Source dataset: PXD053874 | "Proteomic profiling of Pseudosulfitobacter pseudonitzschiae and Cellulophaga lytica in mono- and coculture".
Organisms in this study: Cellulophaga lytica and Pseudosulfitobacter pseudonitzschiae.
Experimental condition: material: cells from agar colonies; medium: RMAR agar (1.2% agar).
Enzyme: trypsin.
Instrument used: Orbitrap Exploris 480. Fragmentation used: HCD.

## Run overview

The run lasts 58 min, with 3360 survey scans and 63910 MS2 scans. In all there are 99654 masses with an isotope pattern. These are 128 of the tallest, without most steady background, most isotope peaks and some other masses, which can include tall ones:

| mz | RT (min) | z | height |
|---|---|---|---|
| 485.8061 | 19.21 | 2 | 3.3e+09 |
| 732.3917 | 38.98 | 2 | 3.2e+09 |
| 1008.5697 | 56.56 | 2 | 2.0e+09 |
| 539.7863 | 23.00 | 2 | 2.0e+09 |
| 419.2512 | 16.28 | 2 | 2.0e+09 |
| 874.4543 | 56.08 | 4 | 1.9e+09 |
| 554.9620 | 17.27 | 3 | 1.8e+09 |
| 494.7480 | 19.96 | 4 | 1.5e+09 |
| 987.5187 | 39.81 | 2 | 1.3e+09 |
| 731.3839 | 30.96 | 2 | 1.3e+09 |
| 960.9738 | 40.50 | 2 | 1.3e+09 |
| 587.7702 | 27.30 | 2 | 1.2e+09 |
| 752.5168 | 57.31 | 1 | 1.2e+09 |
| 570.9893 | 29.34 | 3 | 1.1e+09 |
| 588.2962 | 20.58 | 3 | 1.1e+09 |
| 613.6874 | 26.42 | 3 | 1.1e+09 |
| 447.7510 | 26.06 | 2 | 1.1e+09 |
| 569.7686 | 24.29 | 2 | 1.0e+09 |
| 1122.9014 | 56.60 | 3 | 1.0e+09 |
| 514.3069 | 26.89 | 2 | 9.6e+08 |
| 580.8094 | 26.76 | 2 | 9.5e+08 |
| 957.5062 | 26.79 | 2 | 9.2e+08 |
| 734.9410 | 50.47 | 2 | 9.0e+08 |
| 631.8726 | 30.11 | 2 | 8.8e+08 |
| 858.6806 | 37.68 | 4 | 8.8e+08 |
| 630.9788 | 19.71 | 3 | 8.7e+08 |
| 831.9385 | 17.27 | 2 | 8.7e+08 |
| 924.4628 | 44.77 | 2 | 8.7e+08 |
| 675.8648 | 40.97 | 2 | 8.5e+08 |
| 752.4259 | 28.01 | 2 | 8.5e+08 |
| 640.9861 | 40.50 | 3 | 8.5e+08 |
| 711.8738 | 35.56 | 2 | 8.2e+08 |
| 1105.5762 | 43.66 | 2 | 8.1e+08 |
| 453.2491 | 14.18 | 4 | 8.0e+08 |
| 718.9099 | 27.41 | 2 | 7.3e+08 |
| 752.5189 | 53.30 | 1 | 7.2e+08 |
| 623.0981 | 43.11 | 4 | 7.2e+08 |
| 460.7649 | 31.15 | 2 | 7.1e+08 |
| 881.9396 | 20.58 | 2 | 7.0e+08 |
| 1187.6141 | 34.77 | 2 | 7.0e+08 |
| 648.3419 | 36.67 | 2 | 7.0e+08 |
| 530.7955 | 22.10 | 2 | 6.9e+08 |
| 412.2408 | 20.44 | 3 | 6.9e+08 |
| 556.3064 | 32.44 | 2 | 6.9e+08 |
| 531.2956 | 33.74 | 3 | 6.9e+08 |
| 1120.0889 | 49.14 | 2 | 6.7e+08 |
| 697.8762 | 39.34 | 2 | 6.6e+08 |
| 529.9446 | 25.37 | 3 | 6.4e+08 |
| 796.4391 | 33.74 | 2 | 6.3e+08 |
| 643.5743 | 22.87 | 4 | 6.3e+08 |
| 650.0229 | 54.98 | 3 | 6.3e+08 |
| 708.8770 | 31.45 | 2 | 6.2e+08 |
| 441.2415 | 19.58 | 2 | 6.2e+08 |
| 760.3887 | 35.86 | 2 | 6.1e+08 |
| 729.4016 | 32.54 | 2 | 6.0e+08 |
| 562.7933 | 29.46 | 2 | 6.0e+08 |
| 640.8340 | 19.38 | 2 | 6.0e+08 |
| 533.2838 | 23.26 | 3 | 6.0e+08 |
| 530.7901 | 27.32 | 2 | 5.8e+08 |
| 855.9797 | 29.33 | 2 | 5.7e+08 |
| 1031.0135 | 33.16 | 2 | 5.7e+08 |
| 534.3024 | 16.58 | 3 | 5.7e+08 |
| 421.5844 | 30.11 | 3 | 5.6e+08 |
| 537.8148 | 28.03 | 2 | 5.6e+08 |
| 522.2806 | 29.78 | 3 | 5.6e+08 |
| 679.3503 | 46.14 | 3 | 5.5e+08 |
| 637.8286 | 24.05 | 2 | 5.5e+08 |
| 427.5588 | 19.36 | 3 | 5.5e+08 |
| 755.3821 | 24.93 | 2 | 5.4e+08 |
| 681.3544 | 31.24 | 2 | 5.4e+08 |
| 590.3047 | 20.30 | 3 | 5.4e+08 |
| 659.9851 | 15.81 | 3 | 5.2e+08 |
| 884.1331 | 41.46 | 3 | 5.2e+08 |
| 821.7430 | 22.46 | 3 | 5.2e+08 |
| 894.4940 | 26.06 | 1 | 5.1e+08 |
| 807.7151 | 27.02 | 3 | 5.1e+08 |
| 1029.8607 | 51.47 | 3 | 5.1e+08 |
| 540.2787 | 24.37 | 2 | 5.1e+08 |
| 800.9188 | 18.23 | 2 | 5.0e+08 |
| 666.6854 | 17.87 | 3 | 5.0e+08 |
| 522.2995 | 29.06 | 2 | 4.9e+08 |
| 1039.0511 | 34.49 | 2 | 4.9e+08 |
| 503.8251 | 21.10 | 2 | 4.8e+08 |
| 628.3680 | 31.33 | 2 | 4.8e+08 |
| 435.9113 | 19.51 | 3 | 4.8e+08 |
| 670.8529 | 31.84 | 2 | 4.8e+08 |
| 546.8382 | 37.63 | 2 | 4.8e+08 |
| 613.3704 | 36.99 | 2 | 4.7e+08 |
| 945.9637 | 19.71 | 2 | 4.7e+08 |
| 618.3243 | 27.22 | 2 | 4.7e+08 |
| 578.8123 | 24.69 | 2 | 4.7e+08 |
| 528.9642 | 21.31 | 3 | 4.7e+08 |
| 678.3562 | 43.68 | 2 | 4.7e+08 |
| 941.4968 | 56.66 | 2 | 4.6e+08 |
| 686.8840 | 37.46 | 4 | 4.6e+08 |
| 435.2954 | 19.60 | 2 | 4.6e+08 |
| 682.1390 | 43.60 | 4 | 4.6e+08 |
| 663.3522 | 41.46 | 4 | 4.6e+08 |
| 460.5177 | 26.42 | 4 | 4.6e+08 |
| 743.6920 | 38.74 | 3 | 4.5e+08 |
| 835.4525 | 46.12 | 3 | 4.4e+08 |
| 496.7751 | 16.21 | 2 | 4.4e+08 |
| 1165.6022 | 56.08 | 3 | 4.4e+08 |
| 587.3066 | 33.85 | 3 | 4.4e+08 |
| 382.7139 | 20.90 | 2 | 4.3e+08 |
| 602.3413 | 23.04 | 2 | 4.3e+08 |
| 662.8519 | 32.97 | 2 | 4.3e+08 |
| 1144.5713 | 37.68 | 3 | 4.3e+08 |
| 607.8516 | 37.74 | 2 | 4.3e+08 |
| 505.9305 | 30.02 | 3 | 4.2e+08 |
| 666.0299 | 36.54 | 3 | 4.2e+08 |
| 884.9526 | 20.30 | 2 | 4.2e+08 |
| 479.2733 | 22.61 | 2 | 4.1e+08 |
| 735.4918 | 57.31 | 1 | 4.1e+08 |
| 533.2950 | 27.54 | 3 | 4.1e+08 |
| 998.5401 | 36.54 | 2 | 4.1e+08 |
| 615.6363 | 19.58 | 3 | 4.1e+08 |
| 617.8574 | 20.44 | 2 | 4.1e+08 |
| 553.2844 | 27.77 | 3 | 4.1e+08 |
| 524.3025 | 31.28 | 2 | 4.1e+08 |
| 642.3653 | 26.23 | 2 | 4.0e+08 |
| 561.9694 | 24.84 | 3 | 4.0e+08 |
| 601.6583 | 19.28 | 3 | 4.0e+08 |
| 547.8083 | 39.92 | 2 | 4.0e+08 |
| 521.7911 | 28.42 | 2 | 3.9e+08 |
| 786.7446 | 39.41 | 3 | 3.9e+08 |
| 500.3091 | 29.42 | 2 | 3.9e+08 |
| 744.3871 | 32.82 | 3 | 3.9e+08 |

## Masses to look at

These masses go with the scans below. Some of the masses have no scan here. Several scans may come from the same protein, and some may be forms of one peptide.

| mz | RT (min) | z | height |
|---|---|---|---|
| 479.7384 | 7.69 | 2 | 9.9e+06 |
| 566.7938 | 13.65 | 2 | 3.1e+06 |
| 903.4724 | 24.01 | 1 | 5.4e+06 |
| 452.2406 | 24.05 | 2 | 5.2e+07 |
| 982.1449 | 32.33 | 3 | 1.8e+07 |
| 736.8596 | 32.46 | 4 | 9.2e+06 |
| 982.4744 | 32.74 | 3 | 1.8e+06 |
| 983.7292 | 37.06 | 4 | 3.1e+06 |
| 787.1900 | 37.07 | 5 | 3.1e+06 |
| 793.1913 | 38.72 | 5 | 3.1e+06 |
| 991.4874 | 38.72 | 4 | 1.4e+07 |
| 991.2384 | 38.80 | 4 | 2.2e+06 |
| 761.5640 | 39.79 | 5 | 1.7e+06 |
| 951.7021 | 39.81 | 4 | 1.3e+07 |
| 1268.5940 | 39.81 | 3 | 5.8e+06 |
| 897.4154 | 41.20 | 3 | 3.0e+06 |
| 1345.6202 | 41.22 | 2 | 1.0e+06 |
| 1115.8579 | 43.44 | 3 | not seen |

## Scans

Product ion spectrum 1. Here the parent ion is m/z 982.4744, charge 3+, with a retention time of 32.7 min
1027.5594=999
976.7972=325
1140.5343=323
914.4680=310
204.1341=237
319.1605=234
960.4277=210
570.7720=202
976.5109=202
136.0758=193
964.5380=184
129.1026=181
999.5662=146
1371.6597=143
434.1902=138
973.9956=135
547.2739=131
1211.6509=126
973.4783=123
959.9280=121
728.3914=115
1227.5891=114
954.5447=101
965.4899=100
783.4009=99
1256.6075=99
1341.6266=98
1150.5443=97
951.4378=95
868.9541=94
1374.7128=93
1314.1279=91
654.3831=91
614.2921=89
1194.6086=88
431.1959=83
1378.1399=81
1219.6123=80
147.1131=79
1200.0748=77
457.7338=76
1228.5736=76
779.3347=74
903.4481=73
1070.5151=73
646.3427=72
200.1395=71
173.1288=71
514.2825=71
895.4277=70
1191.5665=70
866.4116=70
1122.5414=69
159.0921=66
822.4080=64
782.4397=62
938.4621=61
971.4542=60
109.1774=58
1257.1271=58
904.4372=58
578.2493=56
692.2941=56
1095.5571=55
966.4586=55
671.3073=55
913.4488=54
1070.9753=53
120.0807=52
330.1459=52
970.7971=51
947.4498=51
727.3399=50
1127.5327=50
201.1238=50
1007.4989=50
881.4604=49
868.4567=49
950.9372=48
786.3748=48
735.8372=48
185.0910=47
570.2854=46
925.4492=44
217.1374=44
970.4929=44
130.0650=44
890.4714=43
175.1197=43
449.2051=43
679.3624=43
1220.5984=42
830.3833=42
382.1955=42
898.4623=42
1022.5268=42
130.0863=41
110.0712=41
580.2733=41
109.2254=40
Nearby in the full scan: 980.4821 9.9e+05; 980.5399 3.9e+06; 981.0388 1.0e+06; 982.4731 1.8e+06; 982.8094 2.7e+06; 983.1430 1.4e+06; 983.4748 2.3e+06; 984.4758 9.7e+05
Candidate peptides:
1) TVIREEWLPSYTENSPEMHVLDN(+0.98)GK 99%
Ions assigned: 1027.56 b8 | 976.80 precursor-NH3^3 | 1140.53 y10 | 914.47 b7 | 204.13 y2 | 319.16 y3 | 960.43 y17^2 13C | 570.77 y10^2 | 136.08 imm Y | 129.10 y1-H2O | 999.57 a8 | 1371.66 b23^2 | 434.19 y4 | 547.27 y5 | 1211.65 b10 | 959.93 y17^2 | 728.39 b6 | 1227.59 y11 | 783.40 y7 | 1256.61 b21^2 | 1341.63 y12 | 1150.54 b19^2 | 951.44 y17-H2O^2 13C | 1374.71 b11 | 1314.13 b22^2 | 614.29 y11^2 | 1194.61 b10-NH3 | 147.11 y1 | 1200.07 b20^2 | 457.73 b7^2 | 903.45 b15^2 | 646.34 y6 | 173.13 a2 | 514.28 b8^2 | 1191.57 b20-NH3^2 | 1122.54 y10-H2O | 159.09 imm W | 578.25 int. PSYTE | 692.29 int. PSYTEN | 671.31 y12^2 | 201.12 b2 | 1007.50 b17-H2O^2 | 950.94 y17-H2O^2 | 735.84 y13^2 | 185.09 int. PS | 449.21 y8-NH3^2 | 130.09 y1-NH3 | 110.07 imm H

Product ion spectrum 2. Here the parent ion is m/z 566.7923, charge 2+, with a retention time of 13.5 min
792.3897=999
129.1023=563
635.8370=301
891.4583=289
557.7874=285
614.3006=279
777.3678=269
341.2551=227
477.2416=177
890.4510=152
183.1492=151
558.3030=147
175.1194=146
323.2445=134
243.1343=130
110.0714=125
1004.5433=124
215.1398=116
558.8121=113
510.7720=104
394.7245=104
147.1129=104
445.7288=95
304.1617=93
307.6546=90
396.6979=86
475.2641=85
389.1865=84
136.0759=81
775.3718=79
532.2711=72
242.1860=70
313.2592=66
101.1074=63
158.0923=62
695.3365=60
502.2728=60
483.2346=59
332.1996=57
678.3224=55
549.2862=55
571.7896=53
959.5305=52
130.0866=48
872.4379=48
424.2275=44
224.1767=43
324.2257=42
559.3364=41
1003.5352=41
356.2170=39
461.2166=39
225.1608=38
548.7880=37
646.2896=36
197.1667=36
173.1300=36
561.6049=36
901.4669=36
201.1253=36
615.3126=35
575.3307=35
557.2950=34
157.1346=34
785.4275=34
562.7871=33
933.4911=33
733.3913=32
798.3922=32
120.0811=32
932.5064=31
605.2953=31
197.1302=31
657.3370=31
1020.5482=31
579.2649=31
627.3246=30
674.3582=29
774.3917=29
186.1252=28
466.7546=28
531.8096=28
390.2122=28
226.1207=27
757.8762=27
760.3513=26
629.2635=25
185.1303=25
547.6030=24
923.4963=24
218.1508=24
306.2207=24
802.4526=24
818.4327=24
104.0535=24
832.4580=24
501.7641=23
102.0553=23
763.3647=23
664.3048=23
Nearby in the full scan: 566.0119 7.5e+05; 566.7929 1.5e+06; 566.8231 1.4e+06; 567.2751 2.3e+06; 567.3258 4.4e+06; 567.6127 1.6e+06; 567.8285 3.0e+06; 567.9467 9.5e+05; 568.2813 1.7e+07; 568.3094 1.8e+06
Candidate peptides:
1) ELLYHSTNR 99%
Ions assigned: 557.79 precursor-H2O^2 | 614.30 y5 | 777.37 y6 | 477.24 y4 | 890.45 y7 | 175.12 y1 | 243.13 b2 | 110.07 imm H | 215.14 a2 | 445.73 y7^2 | 307.65 y5^2 | 389.19 y6^2 | 136.08 imm Y | 158.09 y1-NH3 | 502.27 y8^2 | 872.44 y7-H2O | 1003.54 y8 | 356.22 b3 | 390.21 y3 | 102.06 a1
Probably mixed in: KLVPYAENAK (2+, m/z 566.82): 147.11 y1 | 218.15 y2 | 242.19 b2 | 341.26 b3 | 532.27 y5 | 695.34 y6 | 792.39 y7 | 891.46 y8 | 1004.54 y9

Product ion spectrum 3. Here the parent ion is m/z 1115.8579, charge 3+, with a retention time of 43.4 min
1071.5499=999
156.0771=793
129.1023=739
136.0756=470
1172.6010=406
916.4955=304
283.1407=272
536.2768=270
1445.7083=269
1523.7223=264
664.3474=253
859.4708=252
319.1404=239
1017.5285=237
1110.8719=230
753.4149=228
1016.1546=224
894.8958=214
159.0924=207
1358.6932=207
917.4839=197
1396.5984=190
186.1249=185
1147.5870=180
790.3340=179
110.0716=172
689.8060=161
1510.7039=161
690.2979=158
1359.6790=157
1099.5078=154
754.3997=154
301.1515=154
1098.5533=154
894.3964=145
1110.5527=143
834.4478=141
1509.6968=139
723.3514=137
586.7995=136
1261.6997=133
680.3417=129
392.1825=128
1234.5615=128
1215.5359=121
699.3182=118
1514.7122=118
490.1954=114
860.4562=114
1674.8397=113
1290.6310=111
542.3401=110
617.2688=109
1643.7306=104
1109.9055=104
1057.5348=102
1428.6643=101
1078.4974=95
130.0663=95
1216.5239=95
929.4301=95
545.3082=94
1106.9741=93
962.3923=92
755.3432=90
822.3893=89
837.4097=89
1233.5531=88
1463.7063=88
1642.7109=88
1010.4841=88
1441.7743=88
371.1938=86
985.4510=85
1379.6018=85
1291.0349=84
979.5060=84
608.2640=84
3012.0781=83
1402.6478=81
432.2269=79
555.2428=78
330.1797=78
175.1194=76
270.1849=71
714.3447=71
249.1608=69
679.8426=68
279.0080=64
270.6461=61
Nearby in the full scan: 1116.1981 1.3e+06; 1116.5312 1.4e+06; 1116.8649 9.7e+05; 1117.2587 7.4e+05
Candidate peptides:
1) DGKPYNDGDLGTYIYDISWTPDGKELLYH 99%
Ions assigned: 1071.55 y9 | 156.08 y1 | 136.08 imm Y | 1172.60 y10 | 283.14 b3-H2O | 536.28 y9^2 | 1445.71 y12 | 859.47 y7 | 319.14 y2 | 894.90 b16^2 13C | 159.09 imm W | 1358.69 y11 | 1396.60 b13 | 186.12 int. GK | 790.33 b7 | 110.07 imm H | 689.81 b13-H2O^2 | 1510.70 b14 13C | 690.30 b13-NH3^2 | 301.15 b3 | 1098.55 y18-H2O^2 | 894.40 b16^2 | 1509.70 b14 | 723.35 y12^2 | 586.80 y10^2 | 392.18 int. IYD | 1234.56 b12 13C | 1215.54 b12-H2O | 1514.71 y26-NH3^2 | 490.20 int. PYND | 617.27 b12^2 | 1428.66 y12-NH3 | 1078.50 b19-H2O^2 | 1216.52 b12-NH3 | 545.31 y4 | 962.39 b9 | 755.34 b14^2 | 837.41 y14^2 | 1233.55 b12 | 985.45 b18-H2O^2 | 1379.60 b13-NH3 | 608.26 b12-H2O^2 | 432.23 y3 | 555.24 int. YIYD | 714.34 y12-H2O^2 | 679.84 y11^2

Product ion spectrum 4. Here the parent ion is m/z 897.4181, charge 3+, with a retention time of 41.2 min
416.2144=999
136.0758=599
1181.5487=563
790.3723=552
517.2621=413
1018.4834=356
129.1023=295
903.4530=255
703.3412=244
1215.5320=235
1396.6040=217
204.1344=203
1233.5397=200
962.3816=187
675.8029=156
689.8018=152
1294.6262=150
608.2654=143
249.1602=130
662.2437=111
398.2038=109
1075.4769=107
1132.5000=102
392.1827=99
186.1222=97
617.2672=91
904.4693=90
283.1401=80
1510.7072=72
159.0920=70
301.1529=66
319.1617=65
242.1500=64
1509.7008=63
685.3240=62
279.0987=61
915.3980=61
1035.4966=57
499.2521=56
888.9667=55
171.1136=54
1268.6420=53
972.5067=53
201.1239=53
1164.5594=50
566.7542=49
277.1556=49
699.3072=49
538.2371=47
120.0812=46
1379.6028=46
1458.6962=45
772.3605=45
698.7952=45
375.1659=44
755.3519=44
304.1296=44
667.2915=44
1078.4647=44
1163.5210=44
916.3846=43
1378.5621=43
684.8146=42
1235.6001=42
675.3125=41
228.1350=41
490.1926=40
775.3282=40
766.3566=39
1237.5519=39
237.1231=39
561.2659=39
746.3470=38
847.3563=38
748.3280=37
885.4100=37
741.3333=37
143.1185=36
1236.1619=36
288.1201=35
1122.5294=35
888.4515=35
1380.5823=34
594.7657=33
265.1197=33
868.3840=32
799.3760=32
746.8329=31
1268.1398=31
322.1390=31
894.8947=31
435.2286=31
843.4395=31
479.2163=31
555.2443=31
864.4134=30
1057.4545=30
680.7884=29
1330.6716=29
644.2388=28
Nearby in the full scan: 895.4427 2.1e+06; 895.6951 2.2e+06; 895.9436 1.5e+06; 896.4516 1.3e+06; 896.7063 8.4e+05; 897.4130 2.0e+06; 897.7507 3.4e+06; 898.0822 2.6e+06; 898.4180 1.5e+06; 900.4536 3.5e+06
Relative to scan 3, the neutral mass is about 655.32 Da lighter. Recurring here: scan 3's b3, b9, b12, b12^2, b13, b14 and b14^2. Shifted by that mass: scan 3's y12 to 790.37 (y7 here).
Candidate peptides:
1) DGKPYNDGDLGTYIYDISWTPDGK 99%
Ions assigned: 416.21 y4 | 136.08 imm Y | 1181.55 y10 | 790.37 y7 | 517.26 y5 | 1018.48 y9 | 129.10 y1-H2O | 903.45 y8 | 703.34 y6 | 1215.53 b12-H2O | 1396.60 b13 | 204.13 y2 | 1233.54 b12 | 962.38 b9 | 689.80 b13-H2O^2 | 1294.63 y11 | 608.27 b12-H2O^2 | 249.16 int. YI-CO | 662.24 int. PYNDGD | 398.20 b4 | 1075.48 b10 | 1132.50 b11 | 392.18 int. IYD | 186.12 y2-H2O | 617.27 b12^2 | 283.14 b3-H2O | 1510.71 b14 13C | 159.09 imm W | 301.15 b3 | 319.16 y3 | 1509.70 b14 | 685.32 y6-H2O | 279.10 int. YD | 499.25 y5-H2O | 171.11 int. LG | 201.12 int. IS | 566.75 b11^2 | 277.16 int. YI | 538.24 b10^2 | 772.36 y7-H2O | 698.80 b13^2 | 375.17 int. PYN | 755.35 b14^2 | 304.13 int. GTY-H2O | 1078.46 b19-H2O^2 | 1163.52 y10-H2O | 675.31 b6 | 490.19 int. PYND | 237.12 int. TY-CO | 561.27 b5 | 746.35 b14-H2O^2 | 847.36 b8 | 143.12 int. LG-CO | 265.12 int. TY | 799.38 y14-H2O^2 | 746.83 b14-NH3^2 | 322.14 int. GTY | 479.22 int. YDIS | 555.24 int. YIYD | 1057.45 b10-H2O

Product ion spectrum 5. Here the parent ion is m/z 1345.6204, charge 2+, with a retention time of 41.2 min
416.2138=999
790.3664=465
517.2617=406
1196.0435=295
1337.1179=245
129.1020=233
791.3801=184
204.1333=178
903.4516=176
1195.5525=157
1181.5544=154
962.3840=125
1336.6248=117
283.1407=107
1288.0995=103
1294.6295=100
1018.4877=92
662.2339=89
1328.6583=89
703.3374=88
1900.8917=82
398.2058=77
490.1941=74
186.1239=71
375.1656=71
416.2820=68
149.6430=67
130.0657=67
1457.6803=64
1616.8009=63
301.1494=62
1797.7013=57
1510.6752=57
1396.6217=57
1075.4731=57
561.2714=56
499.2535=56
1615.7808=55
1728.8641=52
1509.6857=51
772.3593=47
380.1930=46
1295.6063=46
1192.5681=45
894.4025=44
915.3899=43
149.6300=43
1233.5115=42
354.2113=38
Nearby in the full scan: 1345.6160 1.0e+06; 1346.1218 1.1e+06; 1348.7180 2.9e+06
The same neutral mass as scan 4, in a different charge state and at about the same time. Shared peaks include that scan's y4, y5, y6, y7, y8, y9, y10 and y11.
Candidate peptides:
1) DGKPYNDGDLGTYIYDISWTPDGK 99%
Ions assigned: 416.21 y4 | 790.37 y7 | 517.26 y5 | 1337.12 precursor-NH3^2 | 129.10 y1-H2O | 204.13 y2 | 903.45 y8 | 1195.55 y21^2 | 1181.55 y10 | 962.38 b9 | 1336.62 precursor-H2O^2 | 283.14 b3-H2O | 1288.10 y23^2 | 1294.63 y11 | 1018.49 y9 | 703.34 y6 | 1900.89 b17 | 398.21 b4 | 490.19 int. PYND | 186.12 y2-H2O | 375.17 int. PYN | 1457.68 y12 | 301.15 b3 | 1396.62 b13 | 1075.47 b10 | 561.27 b5 | 499.25 y5-H2O | 1615.78 y14 | 1728.86 y15 | 1509.69 b14 | 772.36 y7-H2O | 380.19 b4-H2O | 894.40 b16^2

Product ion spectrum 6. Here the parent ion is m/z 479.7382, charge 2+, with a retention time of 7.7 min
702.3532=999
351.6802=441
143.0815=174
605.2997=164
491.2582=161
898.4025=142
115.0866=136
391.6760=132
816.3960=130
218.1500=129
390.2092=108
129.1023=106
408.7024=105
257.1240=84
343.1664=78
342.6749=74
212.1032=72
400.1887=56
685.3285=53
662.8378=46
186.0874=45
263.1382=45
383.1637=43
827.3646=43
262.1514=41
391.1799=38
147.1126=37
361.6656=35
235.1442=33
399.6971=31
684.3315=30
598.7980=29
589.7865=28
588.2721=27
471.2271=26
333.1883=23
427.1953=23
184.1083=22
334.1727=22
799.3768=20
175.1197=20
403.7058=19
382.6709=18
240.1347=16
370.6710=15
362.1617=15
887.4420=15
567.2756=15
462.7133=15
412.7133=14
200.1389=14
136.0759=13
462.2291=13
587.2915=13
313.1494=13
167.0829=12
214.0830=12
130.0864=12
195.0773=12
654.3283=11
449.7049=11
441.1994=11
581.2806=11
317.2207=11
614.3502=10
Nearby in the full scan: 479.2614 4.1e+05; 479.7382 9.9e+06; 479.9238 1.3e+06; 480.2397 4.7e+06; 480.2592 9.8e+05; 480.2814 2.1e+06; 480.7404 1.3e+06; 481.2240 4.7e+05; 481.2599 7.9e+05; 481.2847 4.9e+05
Candidate peptides:
1) AANPNTGASR 99%
Ions assigned: 702.35 y7 | 351.68 y7^2 | 143.08 b2 | 605.30 y6 | 491.26 y5 | 115.09 a2 | 816.40 y8 | 390.21 y4 | 408.70 y8^2 | 257.12 b3 | 343.17 y7-NH3^2 | 342.67 y7-H2O^2 | 212.10 int. NP | 400.19 y8-NH3^2 | 685.33 y7-NH3 | 186.09 int. AN | 262.15 y2 | 399.70 y8-H2O^2 | 588.27 y6-NH3 | 471.23 precursor-NH3^2 | 333.19 y3 | 427.20 int. NPNT | 184.11 int. NP-CO | 799.38 y8-NH3 | 175.12 y1 | 587.29 y6-H2O | 313.15 int. PNT

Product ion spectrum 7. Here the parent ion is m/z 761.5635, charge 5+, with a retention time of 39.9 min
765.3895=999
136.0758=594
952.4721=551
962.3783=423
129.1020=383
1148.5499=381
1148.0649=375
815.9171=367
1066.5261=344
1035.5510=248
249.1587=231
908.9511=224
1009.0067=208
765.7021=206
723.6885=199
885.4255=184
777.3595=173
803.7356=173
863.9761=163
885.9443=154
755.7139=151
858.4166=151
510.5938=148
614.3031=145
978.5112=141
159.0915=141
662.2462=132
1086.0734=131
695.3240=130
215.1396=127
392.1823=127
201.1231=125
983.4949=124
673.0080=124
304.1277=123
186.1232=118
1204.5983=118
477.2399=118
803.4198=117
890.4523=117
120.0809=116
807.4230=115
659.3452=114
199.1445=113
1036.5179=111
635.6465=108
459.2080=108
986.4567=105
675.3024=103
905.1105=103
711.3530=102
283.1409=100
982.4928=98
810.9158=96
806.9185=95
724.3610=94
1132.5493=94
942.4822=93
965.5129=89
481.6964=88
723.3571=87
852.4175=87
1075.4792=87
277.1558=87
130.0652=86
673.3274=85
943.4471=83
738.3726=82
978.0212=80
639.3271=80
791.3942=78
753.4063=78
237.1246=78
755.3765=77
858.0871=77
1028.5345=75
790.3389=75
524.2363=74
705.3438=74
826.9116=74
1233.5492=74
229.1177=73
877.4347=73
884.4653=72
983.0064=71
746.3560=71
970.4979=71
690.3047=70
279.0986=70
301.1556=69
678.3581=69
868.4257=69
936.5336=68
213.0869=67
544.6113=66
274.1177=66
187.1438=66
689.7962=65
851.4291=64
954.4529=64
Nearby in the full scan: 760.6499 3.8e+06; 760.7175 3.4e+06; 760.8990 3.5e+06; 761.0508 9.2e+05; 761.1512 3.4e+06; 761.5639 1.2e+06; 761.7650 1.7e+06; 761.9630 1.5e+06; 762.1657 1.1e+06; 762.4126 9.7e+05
Relative to scan 3, this peptide measures about 458.23 Da heavier. Shared peaks include that scan's b3, b7, b9 and b12. Shifted by that mass, divided by the ion's charge: that scan's y1 to 614.30 (y5 here), y2 to 777.36 (y6 here), y3 to 890.45 (y7 here), y9^2 to 765.39 (y13^2 here), y10^2 to 815.92 (y14^2 here).
Candidate peptides:
1) DGKPYNDGDLGTYIYDISWTPDGKELLYHSTNR 99%
Ions assigned: 765.39 y13^2 | 136.08 imm Y | 952.47 y16^2 | 962.38 b9 | 1148.06 y19^2 | 815.92 y14^2 | 1066.53 y18^2 | 249.16 int. YI-CO | 908.95 y15^2 | 1009.01 y17^2 | 765.70 y19^3 | 777.36 y6 | 510.59 y13^3 | 614.30 y5 | 159.09 imm W | 662.25 int. PYNDGD | 392.18 int. IYD | 201.12 int. IS | 673.01 y17^3 | 186.12 int. GK | 1204.60 y20^2 | 477.24 y4 | 890.45 y7 | 807.42 y14-H2O^2 13C | 659.35 y11^2 | 675.30 b6 | 711.35 y18^3 | 283.14 b3-H2O | 806.92 y14-H2O^2 | 481.70 b9^2 | 1075.48 b10 | 277.16 int. YI | 943.45 y16-H2O^2 | 790.34 b7 | 1233.55 b12 | 229.12 int. DL | 746.36 b14-H2O^2 | 690.30 b13-NH3^2 | 279.10 int. YD | 301.16 b3 | 213.09 int. PD | 274.12 int. SW | 689.80 b13-H2O^2

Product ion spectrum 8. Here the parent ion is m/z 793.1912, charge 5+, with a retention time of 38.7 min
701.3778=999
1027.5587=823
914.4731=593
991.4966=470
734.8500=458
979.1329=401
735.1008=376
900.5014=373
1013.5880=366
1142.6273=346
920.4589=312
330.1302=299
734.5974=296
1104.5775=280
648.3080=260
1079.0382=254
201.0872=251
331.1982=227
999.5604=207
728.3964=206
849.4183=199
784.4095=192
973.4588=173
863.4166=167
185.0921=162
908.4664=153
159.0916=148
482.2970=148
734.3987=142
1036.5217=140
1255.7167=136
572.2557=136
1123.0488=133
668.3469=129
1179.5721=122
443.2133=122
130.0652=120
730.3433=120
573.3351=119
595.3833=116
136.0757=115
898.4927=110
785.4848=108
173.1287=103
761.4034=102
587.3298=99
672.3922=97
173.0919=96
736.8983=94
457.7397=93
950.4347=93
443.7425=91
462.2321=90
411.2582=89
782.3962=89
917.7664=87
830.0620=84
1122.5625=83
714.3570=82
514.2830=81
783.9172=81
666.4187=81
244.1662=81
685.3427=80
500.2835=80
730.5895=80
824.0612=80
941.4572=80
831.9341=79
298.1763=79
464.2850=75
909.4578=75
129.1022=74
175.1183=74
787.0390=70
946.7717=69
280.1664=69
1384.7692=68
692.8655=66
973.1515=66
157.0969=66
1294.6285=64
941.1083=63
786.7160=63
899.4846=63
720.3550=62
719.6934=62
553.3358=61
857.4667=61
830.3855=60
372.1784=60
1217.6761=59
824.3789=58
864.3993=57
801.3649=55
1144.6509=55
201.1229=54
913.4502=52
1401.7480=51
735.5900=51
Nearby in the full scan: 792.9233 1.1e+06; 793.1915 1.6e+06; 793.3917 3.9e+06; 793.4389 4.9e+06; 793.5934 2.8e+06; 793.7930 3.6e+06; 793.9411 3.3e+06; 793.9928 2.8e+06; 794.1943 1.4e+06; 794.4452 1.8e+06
Relative to scan 1, the neutral mass is about 1016.52 Da heavier. The peaks in common include scan 1's b2, b6, b7, b7^2, b8 and b8^2. Shifted by that mass, divided by the ion's charge: that scan's y10^2 to 1079.04 (y18^2 here), y11^2 to 1122.56 (y19^2 here), y12^2 to 1179.57 (y20^2 here).
Candidate peptides:
1) TVIREEWLPSYTENSPEMHVLDNGKQFIWASER 99%
Ions assigned: 1027.56 b8 | 914.47 b7 | 979.13 y25^3 | 648.31 y5 | 1079.04 y18^2 | 999.56 a8 | 728.40 b6 | 863.42 y22^3 | 908.47 y7 | 159.09 imm W | 1036.52 y8 | 668.35 y11^2 | 1179.57 y20^2 | 136.08 imm Y | 173.13 a2 | 761.40 y6 | 457.74 b7^2 | 462.23 y4 | 782.40 y13^2 | 917.77 y23^3 | 1122.56 y19^2 | 514.28 b8^2 | 831.93 y14^2 | 298.18 int. LPS | 175.12 y1 | 946.77 y24^3 | 280.17 int. LPS-H2O | 1294.63 y22^2 | 786.72 y20^3 | 719.69 y18^3 | 201.12 b2
Probably mixed in: IAPSLLAADFGNLQR (2+, m/z 793.44): 482.30 b5 | 587.33 y5 | 595.38 b6 | 666.42 b7 | 734.40 y6 | 849.42 y7 | 920.46 y8 | 991.50 y9 | 1104.58 y10 | 1401.75 y13

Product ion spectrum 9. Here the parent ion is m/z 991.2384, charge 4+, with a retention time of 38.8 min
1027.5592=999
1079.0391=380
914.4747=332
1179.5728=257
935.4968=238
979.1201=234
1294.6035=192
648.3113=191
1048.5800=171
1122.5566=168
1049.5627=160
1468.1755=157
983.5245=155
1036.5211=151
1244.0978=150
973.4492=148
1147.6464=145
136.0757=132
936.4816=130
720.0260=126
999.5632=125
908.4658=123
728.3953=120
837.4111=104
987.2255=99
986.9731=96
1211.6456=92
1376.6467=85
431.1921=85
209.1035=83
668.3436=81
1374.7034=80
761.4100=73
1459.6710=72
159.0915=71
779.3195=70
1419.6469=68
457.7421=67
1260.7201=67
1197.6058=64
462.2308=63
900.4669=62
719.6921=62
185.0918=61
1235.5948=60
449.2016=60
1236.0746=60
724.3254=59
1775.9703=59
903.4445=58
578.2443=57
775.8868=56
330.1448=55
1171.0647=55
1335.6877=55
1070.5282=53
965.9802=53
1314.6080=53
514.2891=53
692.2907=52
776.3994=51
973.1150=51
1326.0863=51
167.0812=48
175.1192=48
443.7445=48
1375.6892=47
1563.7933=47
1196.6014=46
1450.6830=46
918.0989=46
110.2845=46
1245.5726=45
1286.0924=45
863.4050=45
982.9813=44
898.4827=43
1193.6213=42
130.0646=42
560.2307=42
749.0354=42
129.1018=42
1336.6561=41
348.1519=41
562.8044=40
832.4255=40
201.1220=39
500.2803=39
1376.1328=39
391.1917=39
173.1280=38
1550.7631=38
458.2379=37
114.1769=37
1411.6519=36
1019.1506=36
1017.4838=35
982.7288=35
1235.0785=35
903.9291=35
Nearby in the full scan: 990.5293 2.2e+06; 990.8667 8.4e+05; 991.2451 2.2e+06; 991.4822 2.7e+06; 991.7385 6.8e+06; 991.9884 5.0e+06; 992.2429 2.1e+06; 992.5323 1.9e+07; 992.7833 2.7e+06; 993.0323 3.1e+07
Same neutral mass as scan 8, at another charge and at about the same time. Recurring here: scan 8's y11^2, y18^2, y18^3, y19^2, y20^2, y22^2, y22^3 and y25^3.
Candidate peptides:
1) TVIREEWLPSYTENSPEMHVLDNGKQFIWASER 99%
Ions assigned: 1027.56 b8 | 1079.04 y18^2 | 914.47 b7 | 1179.57 y20^2 | 979.12 y25^3 | 1294.60 y22^2 | 648.31 y5 | 1122.56 y19^2 | 1468.18 y25^2 | 1036.52 y8 | 1244.10 y21^2 | 136.08 imm Y | 720.03 y18^3 13C | 999.56 a8 | 908.47 y7 | 728.40 b6 | 987.23 precursor-NH3^4 13C | 986.97 precursor-NH3^4 | 1211.65 b10 | 668.34 y11^2 | 1374.70 b11 | 1459.67 y25-NH3^2 | 159.09 imm W | 1419.65 y24^2 | 457.74 b7^2 | 462.23 y4 | 900.47 y15^2 | 719.69 y18^3 | 185.09 int. PS | 1235.59 y21-NH3^2 | 449.20 int. PSYT | 903.44 b15^2 | 578.24 int. PSYTE | 1171.06 y20-NH3^2 | 1335.69 y11 | 1070.53 y18-NH3^2 | 965.98 y16^2 | 514.29 b8^2 | 692.29 int. PSYTEN | 167.08 int. PS-H2O | 175.12 y1 | 1563.79 y13 | 1450.68 y12 | 1286.09 y22-NH3^2 | 863.41 y22^3 | 1193.62 b10-H2O | 562.80 b9^2 | 201.12 b2 | 1376.13 y23^2 | 391.19 y3 | 173.13 a2 | 458.24 int. IWAS | 1235.08 y21-H2O^2

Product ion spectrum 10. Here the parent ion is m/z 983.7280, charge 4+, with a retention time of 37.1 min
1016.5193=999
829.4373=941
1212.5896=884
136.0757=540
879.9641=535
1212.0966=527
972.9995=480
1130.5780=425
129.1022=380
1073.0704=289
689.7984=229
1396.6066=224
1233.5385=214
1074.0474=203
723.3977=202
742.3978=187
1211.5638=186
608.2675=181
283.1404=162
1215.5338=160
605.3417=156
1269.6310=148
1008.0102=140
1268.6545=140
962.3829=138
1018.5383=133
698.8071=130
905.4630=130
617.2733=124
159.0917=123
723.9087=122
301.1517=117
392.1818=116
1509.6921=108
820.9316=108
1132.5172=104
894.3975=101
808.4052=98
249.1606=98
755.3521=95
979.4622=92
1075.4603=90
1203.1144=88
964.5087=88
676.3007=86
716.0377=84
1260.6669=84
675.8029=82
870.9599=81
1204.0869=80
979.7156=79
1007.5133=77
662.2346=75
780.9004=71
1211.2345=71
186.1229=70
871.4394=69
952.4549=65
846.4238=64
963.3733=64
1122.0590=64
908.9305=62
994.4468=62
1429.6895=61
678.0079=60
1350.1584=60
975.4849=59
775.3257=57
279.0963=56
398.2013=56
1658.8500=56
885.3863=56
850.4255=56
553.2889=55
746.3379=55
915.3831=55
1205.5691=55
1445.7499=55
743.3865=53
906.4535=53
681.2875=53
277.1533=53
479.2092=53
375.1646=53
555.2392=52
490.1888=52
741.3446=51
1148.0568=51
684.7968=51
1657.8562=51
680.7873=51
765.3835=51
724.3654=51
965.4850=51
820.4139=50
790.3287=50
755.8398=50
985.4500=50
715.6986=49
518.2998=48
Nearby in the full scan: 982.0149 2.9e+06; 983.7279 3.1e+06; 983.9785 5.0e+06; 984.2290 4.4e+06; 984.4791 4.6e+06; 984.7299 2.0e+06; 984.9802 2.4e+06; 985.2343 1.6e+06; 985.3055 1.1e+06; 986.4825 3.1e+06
Against scan 7, this peptide measures about 128.10 Da heavier. Shared peaks include that scan's b3, b7, b9, b10 and b12. Shifted by that mass, divided by the ion's charge: that scan's y4 to 605.34 (y5 here), y5 to 742.40 (y6 here), y6 to 905.46 (y7 here), y7 to 1018.54 (y8 here), y11^2 to 723.40 (y12^2 here).
Candidate peptides:
1) DGKPYNDGDLGTYIYDISWTPDGKELLYHSTNRK 99%
Ions assigned: 1016.52 y17^2 | 829.44 y14^2 | 1212.59 y20^2 13C | 136.08 imm Y | 879.96 y15^2 | 1212.10 y20^2 | 973.00 y16^2 | 1130.58 y19^2 | 129.10 y1-H2O | 1073.07 y18^2 | 689.80 b13-H2O^2 | 1396.61 b13 | 1233.54 b12 | 723.40 y12^2 | 742.40 y6 | 1211.56 y31^3 13C | 608.27 b12-H2O^2 | 283.14 b3-H2O | 1215.53 b12-H2O | 605.34 y5 | 1008.01 y17-NH3^2 | 1268.65 y21^2 | 962.38 b9 | 1018.54 y8 | 698.81 b13^2 | 905.46 y7 | 617.27 b12^2 | 159.09 imm W | 301.15 b3 | 392.18 int. IYD | 1509.69 b14 | 820.93 y14-NH3^2 | 894.40 b16^2 | 808.41 y20^3 | 249.16 int. YI-CO | 755.35 b14^2 | 979.46 precursor-NH3^4 | 1075.46 b10 | 1203.11 y20-H2O^2 | 716.04 y18^3 13C | 1260.67 y10 | 870.96 y15-H2O^2 | 979.72 precursor-NH3^4 13C | 1007.51 y17-H2O^2 | 780.90 y13^2 | 1211.23 y31^3 | 186.12 int. GK | 871.44 y15-NH3^2 | 1122.06 y19-NH3^2 | 994.45 b18^2 | 678.01 y17^3 | 1350.16 y22^2 | 279.10 int. YD | 398.20 b4 | 1658.85 y14 13C | 885.39 b16-H2O^2 | 553.29 y14^3 | 746.34 b14-H2O^2 | 277.15 int. YI | 375.16 int. PYN | 1657.86 y14 | 790.33 b7 | 985.45 b18-H2O^2 | 715.70 y18^3 | 518.30 y4

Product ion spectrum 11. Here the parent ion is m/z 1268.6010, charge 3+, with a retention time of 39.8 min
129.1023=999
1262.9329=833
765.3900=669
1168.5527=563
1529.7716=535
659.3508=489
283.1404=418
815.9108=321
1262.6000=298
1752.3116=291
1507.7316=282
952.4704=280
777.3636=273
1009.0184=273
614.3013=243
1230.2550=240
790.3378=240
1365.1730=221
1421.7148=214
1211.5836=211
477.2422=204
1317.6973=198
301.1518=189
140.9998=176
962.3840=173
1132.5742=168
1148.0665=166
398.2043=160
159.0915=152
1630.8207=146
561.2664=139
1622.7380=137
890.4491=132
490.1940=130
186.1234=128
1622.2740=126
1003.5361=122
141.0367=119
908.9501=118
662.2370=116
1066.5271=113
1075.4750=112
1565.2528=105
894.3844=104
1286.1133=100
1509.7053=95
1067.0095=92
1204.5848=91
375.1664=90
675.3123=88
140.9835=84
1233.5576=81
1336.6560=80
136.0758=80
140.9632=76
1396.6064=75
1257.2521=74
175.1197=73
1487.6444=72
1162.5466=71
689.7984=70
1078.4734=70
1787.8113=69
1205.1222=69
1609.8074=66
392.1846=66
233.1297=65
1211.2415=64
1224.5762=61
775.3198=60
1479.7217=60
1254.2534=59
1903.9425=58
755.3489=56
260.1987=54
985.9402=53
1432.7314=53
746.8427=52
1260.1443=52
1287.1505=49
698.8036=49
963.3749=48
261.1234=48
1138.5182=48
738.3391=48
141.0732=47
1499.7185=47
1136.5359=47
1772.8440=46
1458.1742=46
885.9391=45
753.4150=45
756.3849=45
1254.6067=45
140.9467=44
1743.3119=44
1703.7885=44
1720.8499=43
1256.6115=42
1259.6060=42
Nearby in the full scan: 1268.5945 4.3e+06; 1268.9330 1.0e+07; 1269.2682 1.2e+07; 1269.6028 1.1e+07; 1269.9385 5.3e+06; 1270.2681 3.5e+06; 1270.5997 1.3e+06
The same neutral mass as scan 7, in a different charge state and at about the same time. The peaks in common include scan 7's y13^2, y14^2, y15^2, y16^2, y17^2, y18^2, y19^2 and y20^2.
Candidate peptides:
1) DGKPYNDGDLGTYIYDISWTPDGKELLYHSTNR 99%
Ions assigned: 1262.93 precursor-NH3^3 | 765.39 y13^2 | 1168.55 y30^3 | 1529.77 y13 | 659.35 y11^2 | 283.14 b3-H2O | 815.91 y14^2 | 1262.60 precursor-H2O^3 | 1752.31 y30^2 | 1507.73 y26^2 | 952.47 y16^2 | 777.36 y6 | 1009.02 y17^2 | 614.30 y5 | 1230.26 y32^3 | 790.34 b7 | 1365.17 y23^2 | 1421.71 y24^2 | 477.24 y4 | 1317.70 y11 | 301.15 b3 | 962.38 b9 | 1132.57 y9 | 1148.07 y19^2 | 398.20 b4 | 159.09 imm W | 1630.82 y14 | 561.27 b5 | 890.45 y7 | 490.19 int. PYND | 186.12 int. GK | 1622.27 y28^2 | 1003.54 y8 | 908.95 y15^2 | 1066.53 y18^2 | 1075.48 b10 | 1565.25 y27^2 | 894.38 b16^2 | 1286.11 y21^2 | 1509.71 b14 | 1204.58 y20^2 | 375.17 int. PYN | 675.31 b6 | 1233.56 b12 | 1336.66 y22^2 | 136.08 imm Y | 1396.61 b13 | 175.12 y1 | 689.80 b13-H2O^2 | 1078.47 b19-H2O^2 | 392.18 int. IYD | 233.13 int. PY-CO | 1903.94 y16 | 755.35 b14^2 | 985.94 b18-NH3^2 | 1432.73 y12 | 746.84 b14-NH3^2 | 698.80 b13^2 | 261.12 int. PY | 756.38 y13-H2O^2 | 1743.31 y30-H2O^2 | 1703.79 y29^2

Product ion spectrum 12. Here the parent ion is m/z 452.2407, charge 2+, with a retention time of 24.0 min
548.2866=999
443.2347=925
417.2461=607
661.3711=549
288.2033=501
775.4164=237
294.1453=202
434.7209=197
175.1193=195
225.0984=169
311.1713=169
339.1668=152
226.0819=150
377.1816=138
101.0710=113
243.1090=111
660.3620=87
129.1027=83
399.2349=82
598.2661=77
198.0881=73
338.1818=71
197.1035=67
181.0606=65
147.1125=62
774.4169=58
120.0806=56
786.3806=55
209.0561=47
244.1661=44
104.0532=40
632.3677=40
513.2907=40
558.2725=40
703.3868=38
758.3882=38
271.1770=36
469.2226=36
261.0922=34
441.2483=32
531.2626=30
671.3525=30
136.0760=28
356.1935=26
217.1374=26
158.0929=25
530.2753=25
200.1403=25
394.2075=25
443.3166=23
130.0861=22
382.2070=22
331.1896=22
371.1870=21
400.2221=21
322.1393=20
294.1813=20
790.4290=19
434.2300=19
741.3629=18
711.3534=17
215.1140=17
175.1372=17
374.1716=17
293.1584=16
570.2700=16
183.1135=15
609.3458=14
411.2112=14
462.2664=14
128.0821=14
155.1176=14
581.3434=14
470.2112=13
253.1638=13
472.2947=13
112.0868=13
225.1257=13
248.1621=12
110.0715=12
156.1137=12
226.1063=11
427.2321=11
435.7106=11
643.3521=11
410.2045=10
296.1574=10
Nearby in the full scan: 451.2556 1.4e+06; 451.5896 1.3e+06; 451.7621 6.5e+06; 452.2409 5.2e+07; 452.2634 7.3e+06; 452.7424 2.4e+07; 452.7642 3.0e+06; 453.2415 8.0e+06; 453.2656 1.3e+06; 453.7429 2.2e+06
Candidate peptides:
1) QNIMELR 99%
Ions assigned: 548.29 y4 | 443.23 precursor-H2O^2 | 417.25 y3 | 661.37 y5 | 288.20 y2 | 775.42 y6 | 175.12 y1 | 225.10 b2-H2O | 339.17 b3-NH3 | 226.08 b2-NH3 | 101.07 a1 | 243.11 b2 | 399.23 y3-H2O | 598.27 b5-H2O | 338.18 b3-H2O | 104.05 imm M | 758.39 y6-NH3 | 271.18 y2-NH3 | 469.22 b4-H2O | 261.09 int. ME | 531.26 y4-NH3 | 356.19 b3 | 158.09 y1-NH3 | 530.28 y4-H2O | 331.19 y5^2 | 400.22 y3-NH3 | 711.35 b6-H2O | 215.11 a2 | 470.21 b4-NH3 | 112.09 imm R-NH3

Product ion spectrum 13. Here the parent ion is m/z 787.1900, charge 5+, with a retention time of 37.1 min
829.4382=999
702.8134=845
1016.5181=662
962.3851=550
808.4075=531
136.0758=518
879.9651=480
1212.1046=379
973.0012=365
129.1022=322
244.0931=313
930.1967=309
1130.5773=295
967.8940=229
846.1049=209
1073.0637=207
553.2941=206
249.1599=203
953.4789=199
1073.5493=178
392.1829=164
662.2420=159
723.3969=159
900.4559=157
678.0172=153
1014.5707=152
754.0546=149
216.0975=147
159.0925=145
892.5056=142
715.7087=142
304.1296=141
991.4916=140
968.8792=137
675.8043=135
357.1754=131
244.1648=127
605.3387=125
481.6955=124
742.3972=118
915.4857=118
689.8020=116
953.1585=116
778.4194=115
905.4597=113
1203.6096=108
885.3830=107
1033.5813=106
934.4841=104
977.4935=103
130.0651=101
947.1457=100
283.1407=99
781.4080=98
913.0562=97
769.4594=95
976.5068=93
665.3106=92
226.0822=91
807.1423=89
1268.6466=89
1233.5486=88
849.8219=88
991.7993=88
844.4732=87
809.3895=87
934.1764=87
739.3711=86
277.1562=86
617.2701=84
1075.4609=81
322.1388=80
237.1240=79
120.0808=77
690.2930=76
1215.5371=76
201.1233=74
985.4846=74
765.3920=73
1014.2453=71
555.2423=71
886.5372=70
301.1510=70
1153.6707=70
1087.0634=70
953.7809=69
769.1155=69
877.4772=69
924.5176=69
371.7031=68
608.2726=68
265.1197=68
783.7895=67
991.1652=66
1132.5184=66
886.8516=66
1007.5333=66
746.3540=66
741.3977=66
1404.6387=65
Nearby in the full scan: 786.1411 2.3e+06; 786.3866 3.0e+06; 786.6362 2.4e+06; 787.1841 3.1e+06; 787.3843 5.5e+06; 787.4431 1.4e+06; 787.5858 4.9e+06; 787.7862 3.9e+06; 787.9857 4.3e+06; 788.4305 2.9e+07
Same neutral mass as scan 10, at another charge and at about the same time. The peaks in common include that scan's y17^2, y17^3, y18^2, y18^3, y19^2, y20^2, y20^3 and y21^2.
Candidate peptides:
1) DGKPYNDGDLGTYIYDISWTPDGKELLYHSTNRK 90%
Ions assigned: 829.44 y14^2 | 1016.52 y17^2 | 962.39 b9 | 808.41 y20^3 | 136.08 imm Y | 879.97 y15^2 | 1212.10 y20^2 | 973.00 y16^2 | 129.10 y1-H2O | 1130.58 y19^2 | 846.10 y21^3 | 1073.06 y18^2 | 553.29 y14^3 | 249.16 int. YI-CO | 392.18 int. IYD | 662.24 int. PYNDGD | 723.40 y12^2 | 900.46 y22^3 | 678.02 y17^3 | 754.05 y19^3 | 216.10 int. TN | 159.09 imm W | 715.71 y18^3 | 304.13 int. GTY-H2O | 605.34 y5 | 481.70 b9^2 | 742.40 y6 | 689.80 b13-H2O^2 | 905.46 y7 | 885.38 b16-H2O^2 | 283.14 b3-H2O | 1268.65 y21^2 | 1233.55 b12 | 277.16 int. YI | 617.27 b12^2 | 1075.46 b10 | 322.14 int. GTY | 237.12 int. TY-CO | 690.29 b13-NH3^2 | 1215.54 b12-H2O | 201.12 int. IS | 555.24 int. YIYD | 301.15 b3 | 371.70 y6^2 | 608.27 b12-H2O^2 | 265.12 int. TY

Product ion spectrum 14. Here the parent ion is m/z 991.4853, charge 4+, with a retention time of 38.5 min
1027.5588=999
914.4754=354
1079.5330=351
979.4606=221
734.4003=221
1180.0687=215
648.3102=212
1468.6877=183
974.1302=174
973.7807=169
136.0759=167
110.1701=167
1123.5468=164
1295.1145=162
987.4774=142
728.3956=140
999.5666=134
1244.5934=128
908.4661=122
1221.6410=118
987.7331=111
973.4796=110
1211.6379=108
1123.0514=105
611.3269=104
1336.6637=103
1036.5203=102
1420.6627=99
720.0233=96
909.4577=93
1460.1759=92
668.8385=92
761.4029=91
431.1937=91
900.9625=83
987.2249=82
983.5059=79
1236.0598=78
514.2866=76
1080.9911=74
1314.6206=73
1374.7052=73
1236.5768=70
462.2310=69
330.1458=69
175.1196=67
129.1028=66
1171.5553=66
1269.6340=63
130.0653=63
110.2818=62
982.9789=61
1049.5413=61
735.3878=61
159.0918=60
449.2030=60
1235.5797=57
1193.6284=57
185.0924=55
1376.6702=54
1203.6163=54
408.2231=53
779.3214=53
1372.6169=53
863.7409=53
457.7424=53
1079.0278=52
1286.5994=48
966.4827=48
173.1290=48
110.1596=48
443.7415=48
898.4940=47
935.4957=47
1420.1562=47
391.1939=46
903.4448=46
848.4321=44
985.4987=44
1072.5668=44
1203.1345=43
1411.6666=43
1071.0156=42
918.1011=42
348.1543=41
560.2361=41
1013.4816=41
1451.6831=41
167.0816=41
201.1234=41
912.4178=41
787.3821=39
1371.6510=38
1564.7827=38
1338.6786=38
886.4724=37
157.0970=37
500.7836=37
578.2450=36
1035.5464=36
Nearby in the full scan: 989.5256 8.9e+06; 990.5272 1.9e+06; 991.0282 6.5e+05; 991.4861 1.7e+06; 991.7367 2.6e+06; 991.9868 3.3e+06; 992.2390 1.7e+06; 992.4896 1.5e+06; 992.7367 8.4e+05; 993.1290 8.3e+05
Relative to scan 9, this peptide measures about 0.99 Da heavier. Recurring here: scan 9's b11, b15^2, y1, y3, y4, y5, y7 and y8. Shifted by that mass, divided by the ion's charge: scan 9's y11 to 1336.66, y11^2 to 668.84, y12 to 1451.68, y13 to 1564.78, y15^2 to 900.96.
Candidate peptides:
1) TVIREEWLPSYTENSPEMHVLDN(+0.98)GKQFIWASER 99%
Ions assigned: 1027.56 b8 | 914.48 b7 | 1079.53 y18^2 | 979.46 y25^3 | 1180.07 y20^2 | 648.31 y5 | 1468.69 y25^2 | 136.08 imm Y | 1123.55 y19^2 13C | 1295.11 y22^2 | 987.48 precursor-NH3^4 13C | 728.40 b6 | 999.57 a8 | 1244.59 y21^2 | 908.47 y7 | 1221.64 y10 | 987.73 precursor-NH3^4 13C2 | 1211.64 b10 | 1123.05 y19^2 | 611.33 y10^2 | 1336.66 y11 | 1036.52 y8 | 1420.66 y24^2 13C | 720.02 y18^3 | 1460.18 y25-NH3^2 | 668.84 y11^2 | 761.40 y6 | 900.96 y15^2 | 987.22 precursor-NH3^4 | 1236.06 y21-NH3^2 | 514.29 b8^2 | 1374.71 b11 | 462.23 y4 | 330.15 int. PSY-H2O | 175.12 y1 | 1171.56 y20-NH3^2 | 159.09 imm W | 449.20 int. PSYT | 1235.58 y21-H2O^2 | 1193.63 b10-H2O | 185.09 int. PS | 1203.62 y10-H2O | 863.74 y22^3 | 457.74 b7^2 | 1286.60 y22-NH3^2 | 966.48 y16^2 | 173.13 a2 | 1420.16 y24^2 | 391.19 y3 | 903.44 b15^2 | 1411.67 y24-NH3^2 | 1071.02 y18-NH3^2 | 918.10 y23^3 | 348.15 int. PSY | 1451.68 y12 | 167.08 int. PS-H2O | 201.12 b2 | 1371.65 b23^2 | 1564.78 y13 | 157.10 int. PS-CO | 578.25 int. PSYTE

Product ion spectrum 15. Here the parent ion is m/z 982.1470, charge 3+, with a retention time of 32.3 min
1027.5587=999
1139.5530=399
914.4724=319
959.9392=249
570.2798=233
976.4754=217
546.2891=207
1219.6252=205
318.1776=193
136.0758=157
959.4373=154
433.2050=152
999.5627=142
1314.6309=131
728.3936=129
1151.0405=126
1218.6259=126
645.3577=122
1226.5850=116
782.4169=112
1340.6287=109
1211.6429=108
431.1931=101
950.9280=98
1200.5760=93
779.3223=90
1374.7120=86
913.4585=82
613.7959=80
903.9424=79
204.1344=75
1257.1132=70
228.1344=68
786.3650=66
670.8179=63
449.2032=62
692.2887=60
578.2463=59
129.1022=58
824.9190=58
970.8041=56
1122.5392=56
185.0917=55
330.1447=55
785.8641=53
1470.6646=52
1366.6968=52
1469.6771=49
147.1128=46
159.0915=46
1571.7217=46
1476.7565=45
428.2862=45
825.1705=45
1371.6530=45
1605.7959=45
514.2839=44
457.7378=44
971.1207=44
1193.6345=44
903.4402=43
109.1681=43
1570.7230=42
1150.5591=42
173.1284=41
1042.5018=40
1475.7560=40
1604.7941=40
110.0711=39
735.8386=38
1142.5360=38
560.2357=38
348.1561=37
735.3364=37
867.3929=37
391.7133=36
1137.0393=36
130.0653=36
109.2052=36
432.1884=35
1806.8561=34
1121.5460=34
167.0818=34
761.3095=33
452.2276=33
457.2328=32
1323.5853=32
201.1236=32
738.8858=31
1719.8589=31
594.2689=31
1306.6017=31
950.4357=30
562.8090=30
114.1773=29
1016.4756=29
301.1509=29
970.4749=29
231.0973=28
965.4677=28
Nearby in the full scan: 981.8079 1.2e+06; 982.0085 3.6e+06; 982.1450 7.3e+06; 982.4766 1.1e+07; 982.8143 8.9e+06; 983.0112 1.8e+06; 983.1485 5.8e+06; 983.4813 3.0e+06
Compared with scan 1, this peptide measures about 0.98 Da lighter. Recurring here: that scan's b7^2, b8, b8^2, b10, b11, b15^2, y1 and y2. Shifted by that mass: that scan's y3 to 318.18, y4 to 433.21, y5 to 546.29, y6 to 645.36, y7 to 782.42.
Candidate peptides:
1) TVIREEWLPSYTENSPEMHVLDNGK 99%
Ions assigned: 1027.56 b8 | 1139.55 y10 | 914.47 b7 | 959.94 y17^2 13C | 570.28 y10^2 | 976.48 precursor-NH3^3 | 546.29 y5 | 318.18 y3 | 136.08 imm Y | 959.44 y17^2 | 433.21 y4 | 999.56 a8 | 728.39 b6 | 645.36 y6 | 1226.59 y11 | 782.42 y7 | 1340.63 y12 | 1211.64 b10 | 950.93 y17-NH3^2 | 1374.71 b11 | 913.46 y8 | 613.80 y11^2 | 903.94 b15^2 13C | 204.13 y2 | 786.37 y14^2 13C | 670.82 y12^2 | 449.20 int. PSYT | 692.29 int. PSYTEN | 578.25 int. PSYTE | 129.10 y1-H2O | 185.09 int. PS | 330.14 int. PSY-H2O | 785.86 y14^2 | 1469.68 y13 | 147.11 y1 | 159.09 imm W | 1571.72 y14 13C | 1476.76 b12 13C | 1605.80 b13 13C | 514.28 b8^2 | 457.74 b7^2 | 1193.63 b10-H2O | 903.44 b15^2 | 1570.72 y14 | 173.13 a2 | 1042.50 y9 | 1475.76 b12 | 1604.79 b13 | 110.07 imm H | 735.84 y13^2 13C | 348.16 int. PSY | 735.34 y13^2 | 867.39 y15^2 | 391.71 y7^2 | 1121.55 y10-H2O | 167.08 int. PS-H2O | 457.23 y8^2 | 201.12 b2 | 594.27 int. PEMHV | 950.44 y17-H2O^2 | 562.81 b9^2 | 301.15 y3-NH3 | 231.10 int. TE

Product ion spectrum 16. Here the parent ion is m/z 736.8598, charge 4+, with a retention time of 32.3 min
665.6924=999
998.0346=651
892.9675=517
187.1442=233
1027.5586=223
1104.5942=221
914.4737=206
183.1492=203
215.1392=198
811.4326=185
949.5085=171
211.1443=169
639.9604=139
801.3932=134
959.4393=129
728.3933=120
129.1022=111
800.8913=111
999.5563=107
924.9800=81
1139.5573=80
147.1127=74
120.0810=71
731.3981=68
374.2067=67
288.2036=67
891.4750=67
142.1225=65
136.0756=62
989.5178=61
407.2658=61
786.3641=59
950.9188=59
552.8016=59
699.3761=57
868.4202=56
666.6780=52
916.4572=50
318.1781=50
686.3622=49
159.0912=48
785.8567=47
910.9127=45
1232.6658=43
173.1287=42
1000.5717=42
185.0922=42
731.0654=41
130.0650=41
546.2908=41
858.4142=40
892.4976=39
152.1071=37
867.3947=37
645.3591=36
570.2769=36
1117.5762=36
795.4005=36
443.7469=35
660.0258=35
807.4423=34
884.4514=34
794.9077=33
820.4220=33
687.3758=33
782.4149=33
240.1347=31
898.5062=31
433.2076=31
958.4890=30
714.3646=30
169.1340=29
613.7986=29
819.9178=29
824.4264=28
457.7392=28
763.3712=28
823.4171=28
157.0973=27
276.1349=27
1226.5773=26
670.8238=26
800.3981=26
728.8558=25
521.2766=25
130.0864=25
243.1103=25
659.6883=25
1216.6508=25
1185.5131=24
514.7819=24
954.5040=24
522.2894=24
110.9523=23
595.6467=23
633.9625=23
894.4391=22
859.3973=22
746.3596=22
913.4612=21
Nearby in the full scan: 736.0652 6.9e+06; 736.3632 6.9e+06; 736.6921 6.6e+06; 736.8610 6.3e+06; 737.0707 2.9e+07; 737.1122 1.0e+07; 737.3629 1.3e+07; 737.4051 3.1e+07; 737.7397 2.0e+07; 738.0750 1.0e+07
Same neutral mass as scan 15, at another charge and at about the same time. Shared peaks include scan 15's y10, y10^2, y11, y11^2, y12^2, y14^2, y15^2 and y17^2.
Candidate peptides:
1) TVIREEWLPSYTENSPEMHVLDNGK 98%
Ions assigned: 1027.56 b8 | 914.47 b7 | 639.96 y17^3 | 959.44 y17^2 | 728.39 b6 | 129.10 y1-H2O | 1139.56 y10 | 147.11 y1 | 136.08 imm Y | 786.36 y14^2 13C | 950.92 y17-NH3^2 | 318.18 y3 | 159.09 imm W | 785.86 y14^2 | 910.91 y16^2 | 173.13 a2 | 546.29 y5 | 867.39 y15^2 | 645.36 y6 | 570.28 y10^2 | 782.41 y7 | 433.21 y4 | 613.80 y11^2 | 457.74 b7^2 | 1226.58 y11 | 670.82 y12^2 | 800.40 b20^3 | 130.09 y1-NH3 | 894.44 b15-H2O^2 | 913.46 y8

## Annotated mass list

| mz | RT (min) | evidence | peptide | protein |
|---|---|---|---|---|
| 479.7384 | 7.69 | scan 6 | AANPNTGASR | Dipeptidyl-peptidase IV (F0RF75) |
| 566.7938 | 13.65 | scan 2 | ELLYHSTNR | Dipeptidyl-peptidase IV (F0RF75) |
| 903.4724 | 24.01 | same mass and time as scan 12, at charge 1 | QNIMELR | Dipeptidyl-peptidase IV (F0RF75) |
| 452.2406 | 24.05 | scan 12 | QNIMELR | Dipeptidyl-peptidase IV (F0RF75) |
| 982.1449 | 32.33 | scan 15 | TVIREEWLPSYTENSPEMHVLDNGK | Dipeptidyl-peptidase IV (F0RF75) |
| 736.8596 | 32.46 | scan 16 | TVIREEWLPSYTENSPEMHVLDNGK | Dipeptidyl-peptidase IV (F0RF75) |
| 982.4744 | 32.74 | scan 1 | TVIREEWLPSYTENSPEMHVLDN(+0.98)GK | Dipeptidyl-peptidase IV (F0RF75) |
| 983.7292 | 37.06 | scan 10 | DGKPYNDGDLGTYIYDISWTPDGKELLYHSTNRK | Dipeptidyl-peptidase IV (F0RF75) |
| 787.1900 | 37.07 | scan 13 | DGKPYNDGDLGTYIYDISWTPDGKELLYHSTNRK | Dipeptidyl-peptidase IV (F0RF75) |
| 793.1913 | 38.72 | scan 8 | TVIREEWLPSYTENSPEMHVLDNGKQFIWASER | Dipeptidyl-peptidase IV (F0RF75) |
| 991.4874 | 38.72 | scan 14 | TVIREEWLPSYTENSPEMHVLDN(+0.98)GKQFIWASER | Dipeptidyl-peptidase IV (F0RF75) |
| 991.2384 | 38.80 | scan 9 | TVIREEWLPSYTENSPEMHVLDNGKQFIWASER | Dipeptidyl-peptidase IV (F0RF75) |
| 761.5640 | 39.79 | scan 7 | DGKPYNDGDLGTYIYDISWTPDGKELLYHSTNR | Dipeptidyl-peptidase IV (F0RF75) |
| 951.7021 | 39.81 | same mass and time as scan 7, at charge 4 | DGKPYNDGDLGTYIYDISWTPDGKELLYHSTNR | Dipeptidyl-peptidase IV (F0RF75) |
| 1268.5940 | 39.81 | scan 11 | DGKPYNDGDLGTYIYDISWTPDGKELLYHSTNR | Dipeptidyl-peptidase IV (F0RF75) |
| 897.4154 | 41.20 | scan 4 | DGKPYNDGDLGTYIYDISWTPDGK | Dipeptidyl-peptidase IV (F0RF75) |
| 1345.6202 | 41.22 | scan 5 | DGKPYNDGDLGTYIYDISWTPDGK | Dipeptidyl-peptidase IV (F0RF75) |
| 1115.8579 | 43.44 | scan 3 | DGKPYNDGDLGTYIYDISWTPDGKELLYH | Dipeptidyl-peptidase IV (F0RF75) |

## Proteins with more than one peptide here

- Scans 1, 2, 3, 4, 5, 6, 7, 8, 9, 10, 11, 12, 13, 14, 15 and 16: 9 peptides of Dipeptidyl-peptidase IV (Celly_3275, F0RF75). These scans cover residues 234-317 of its 689 residues.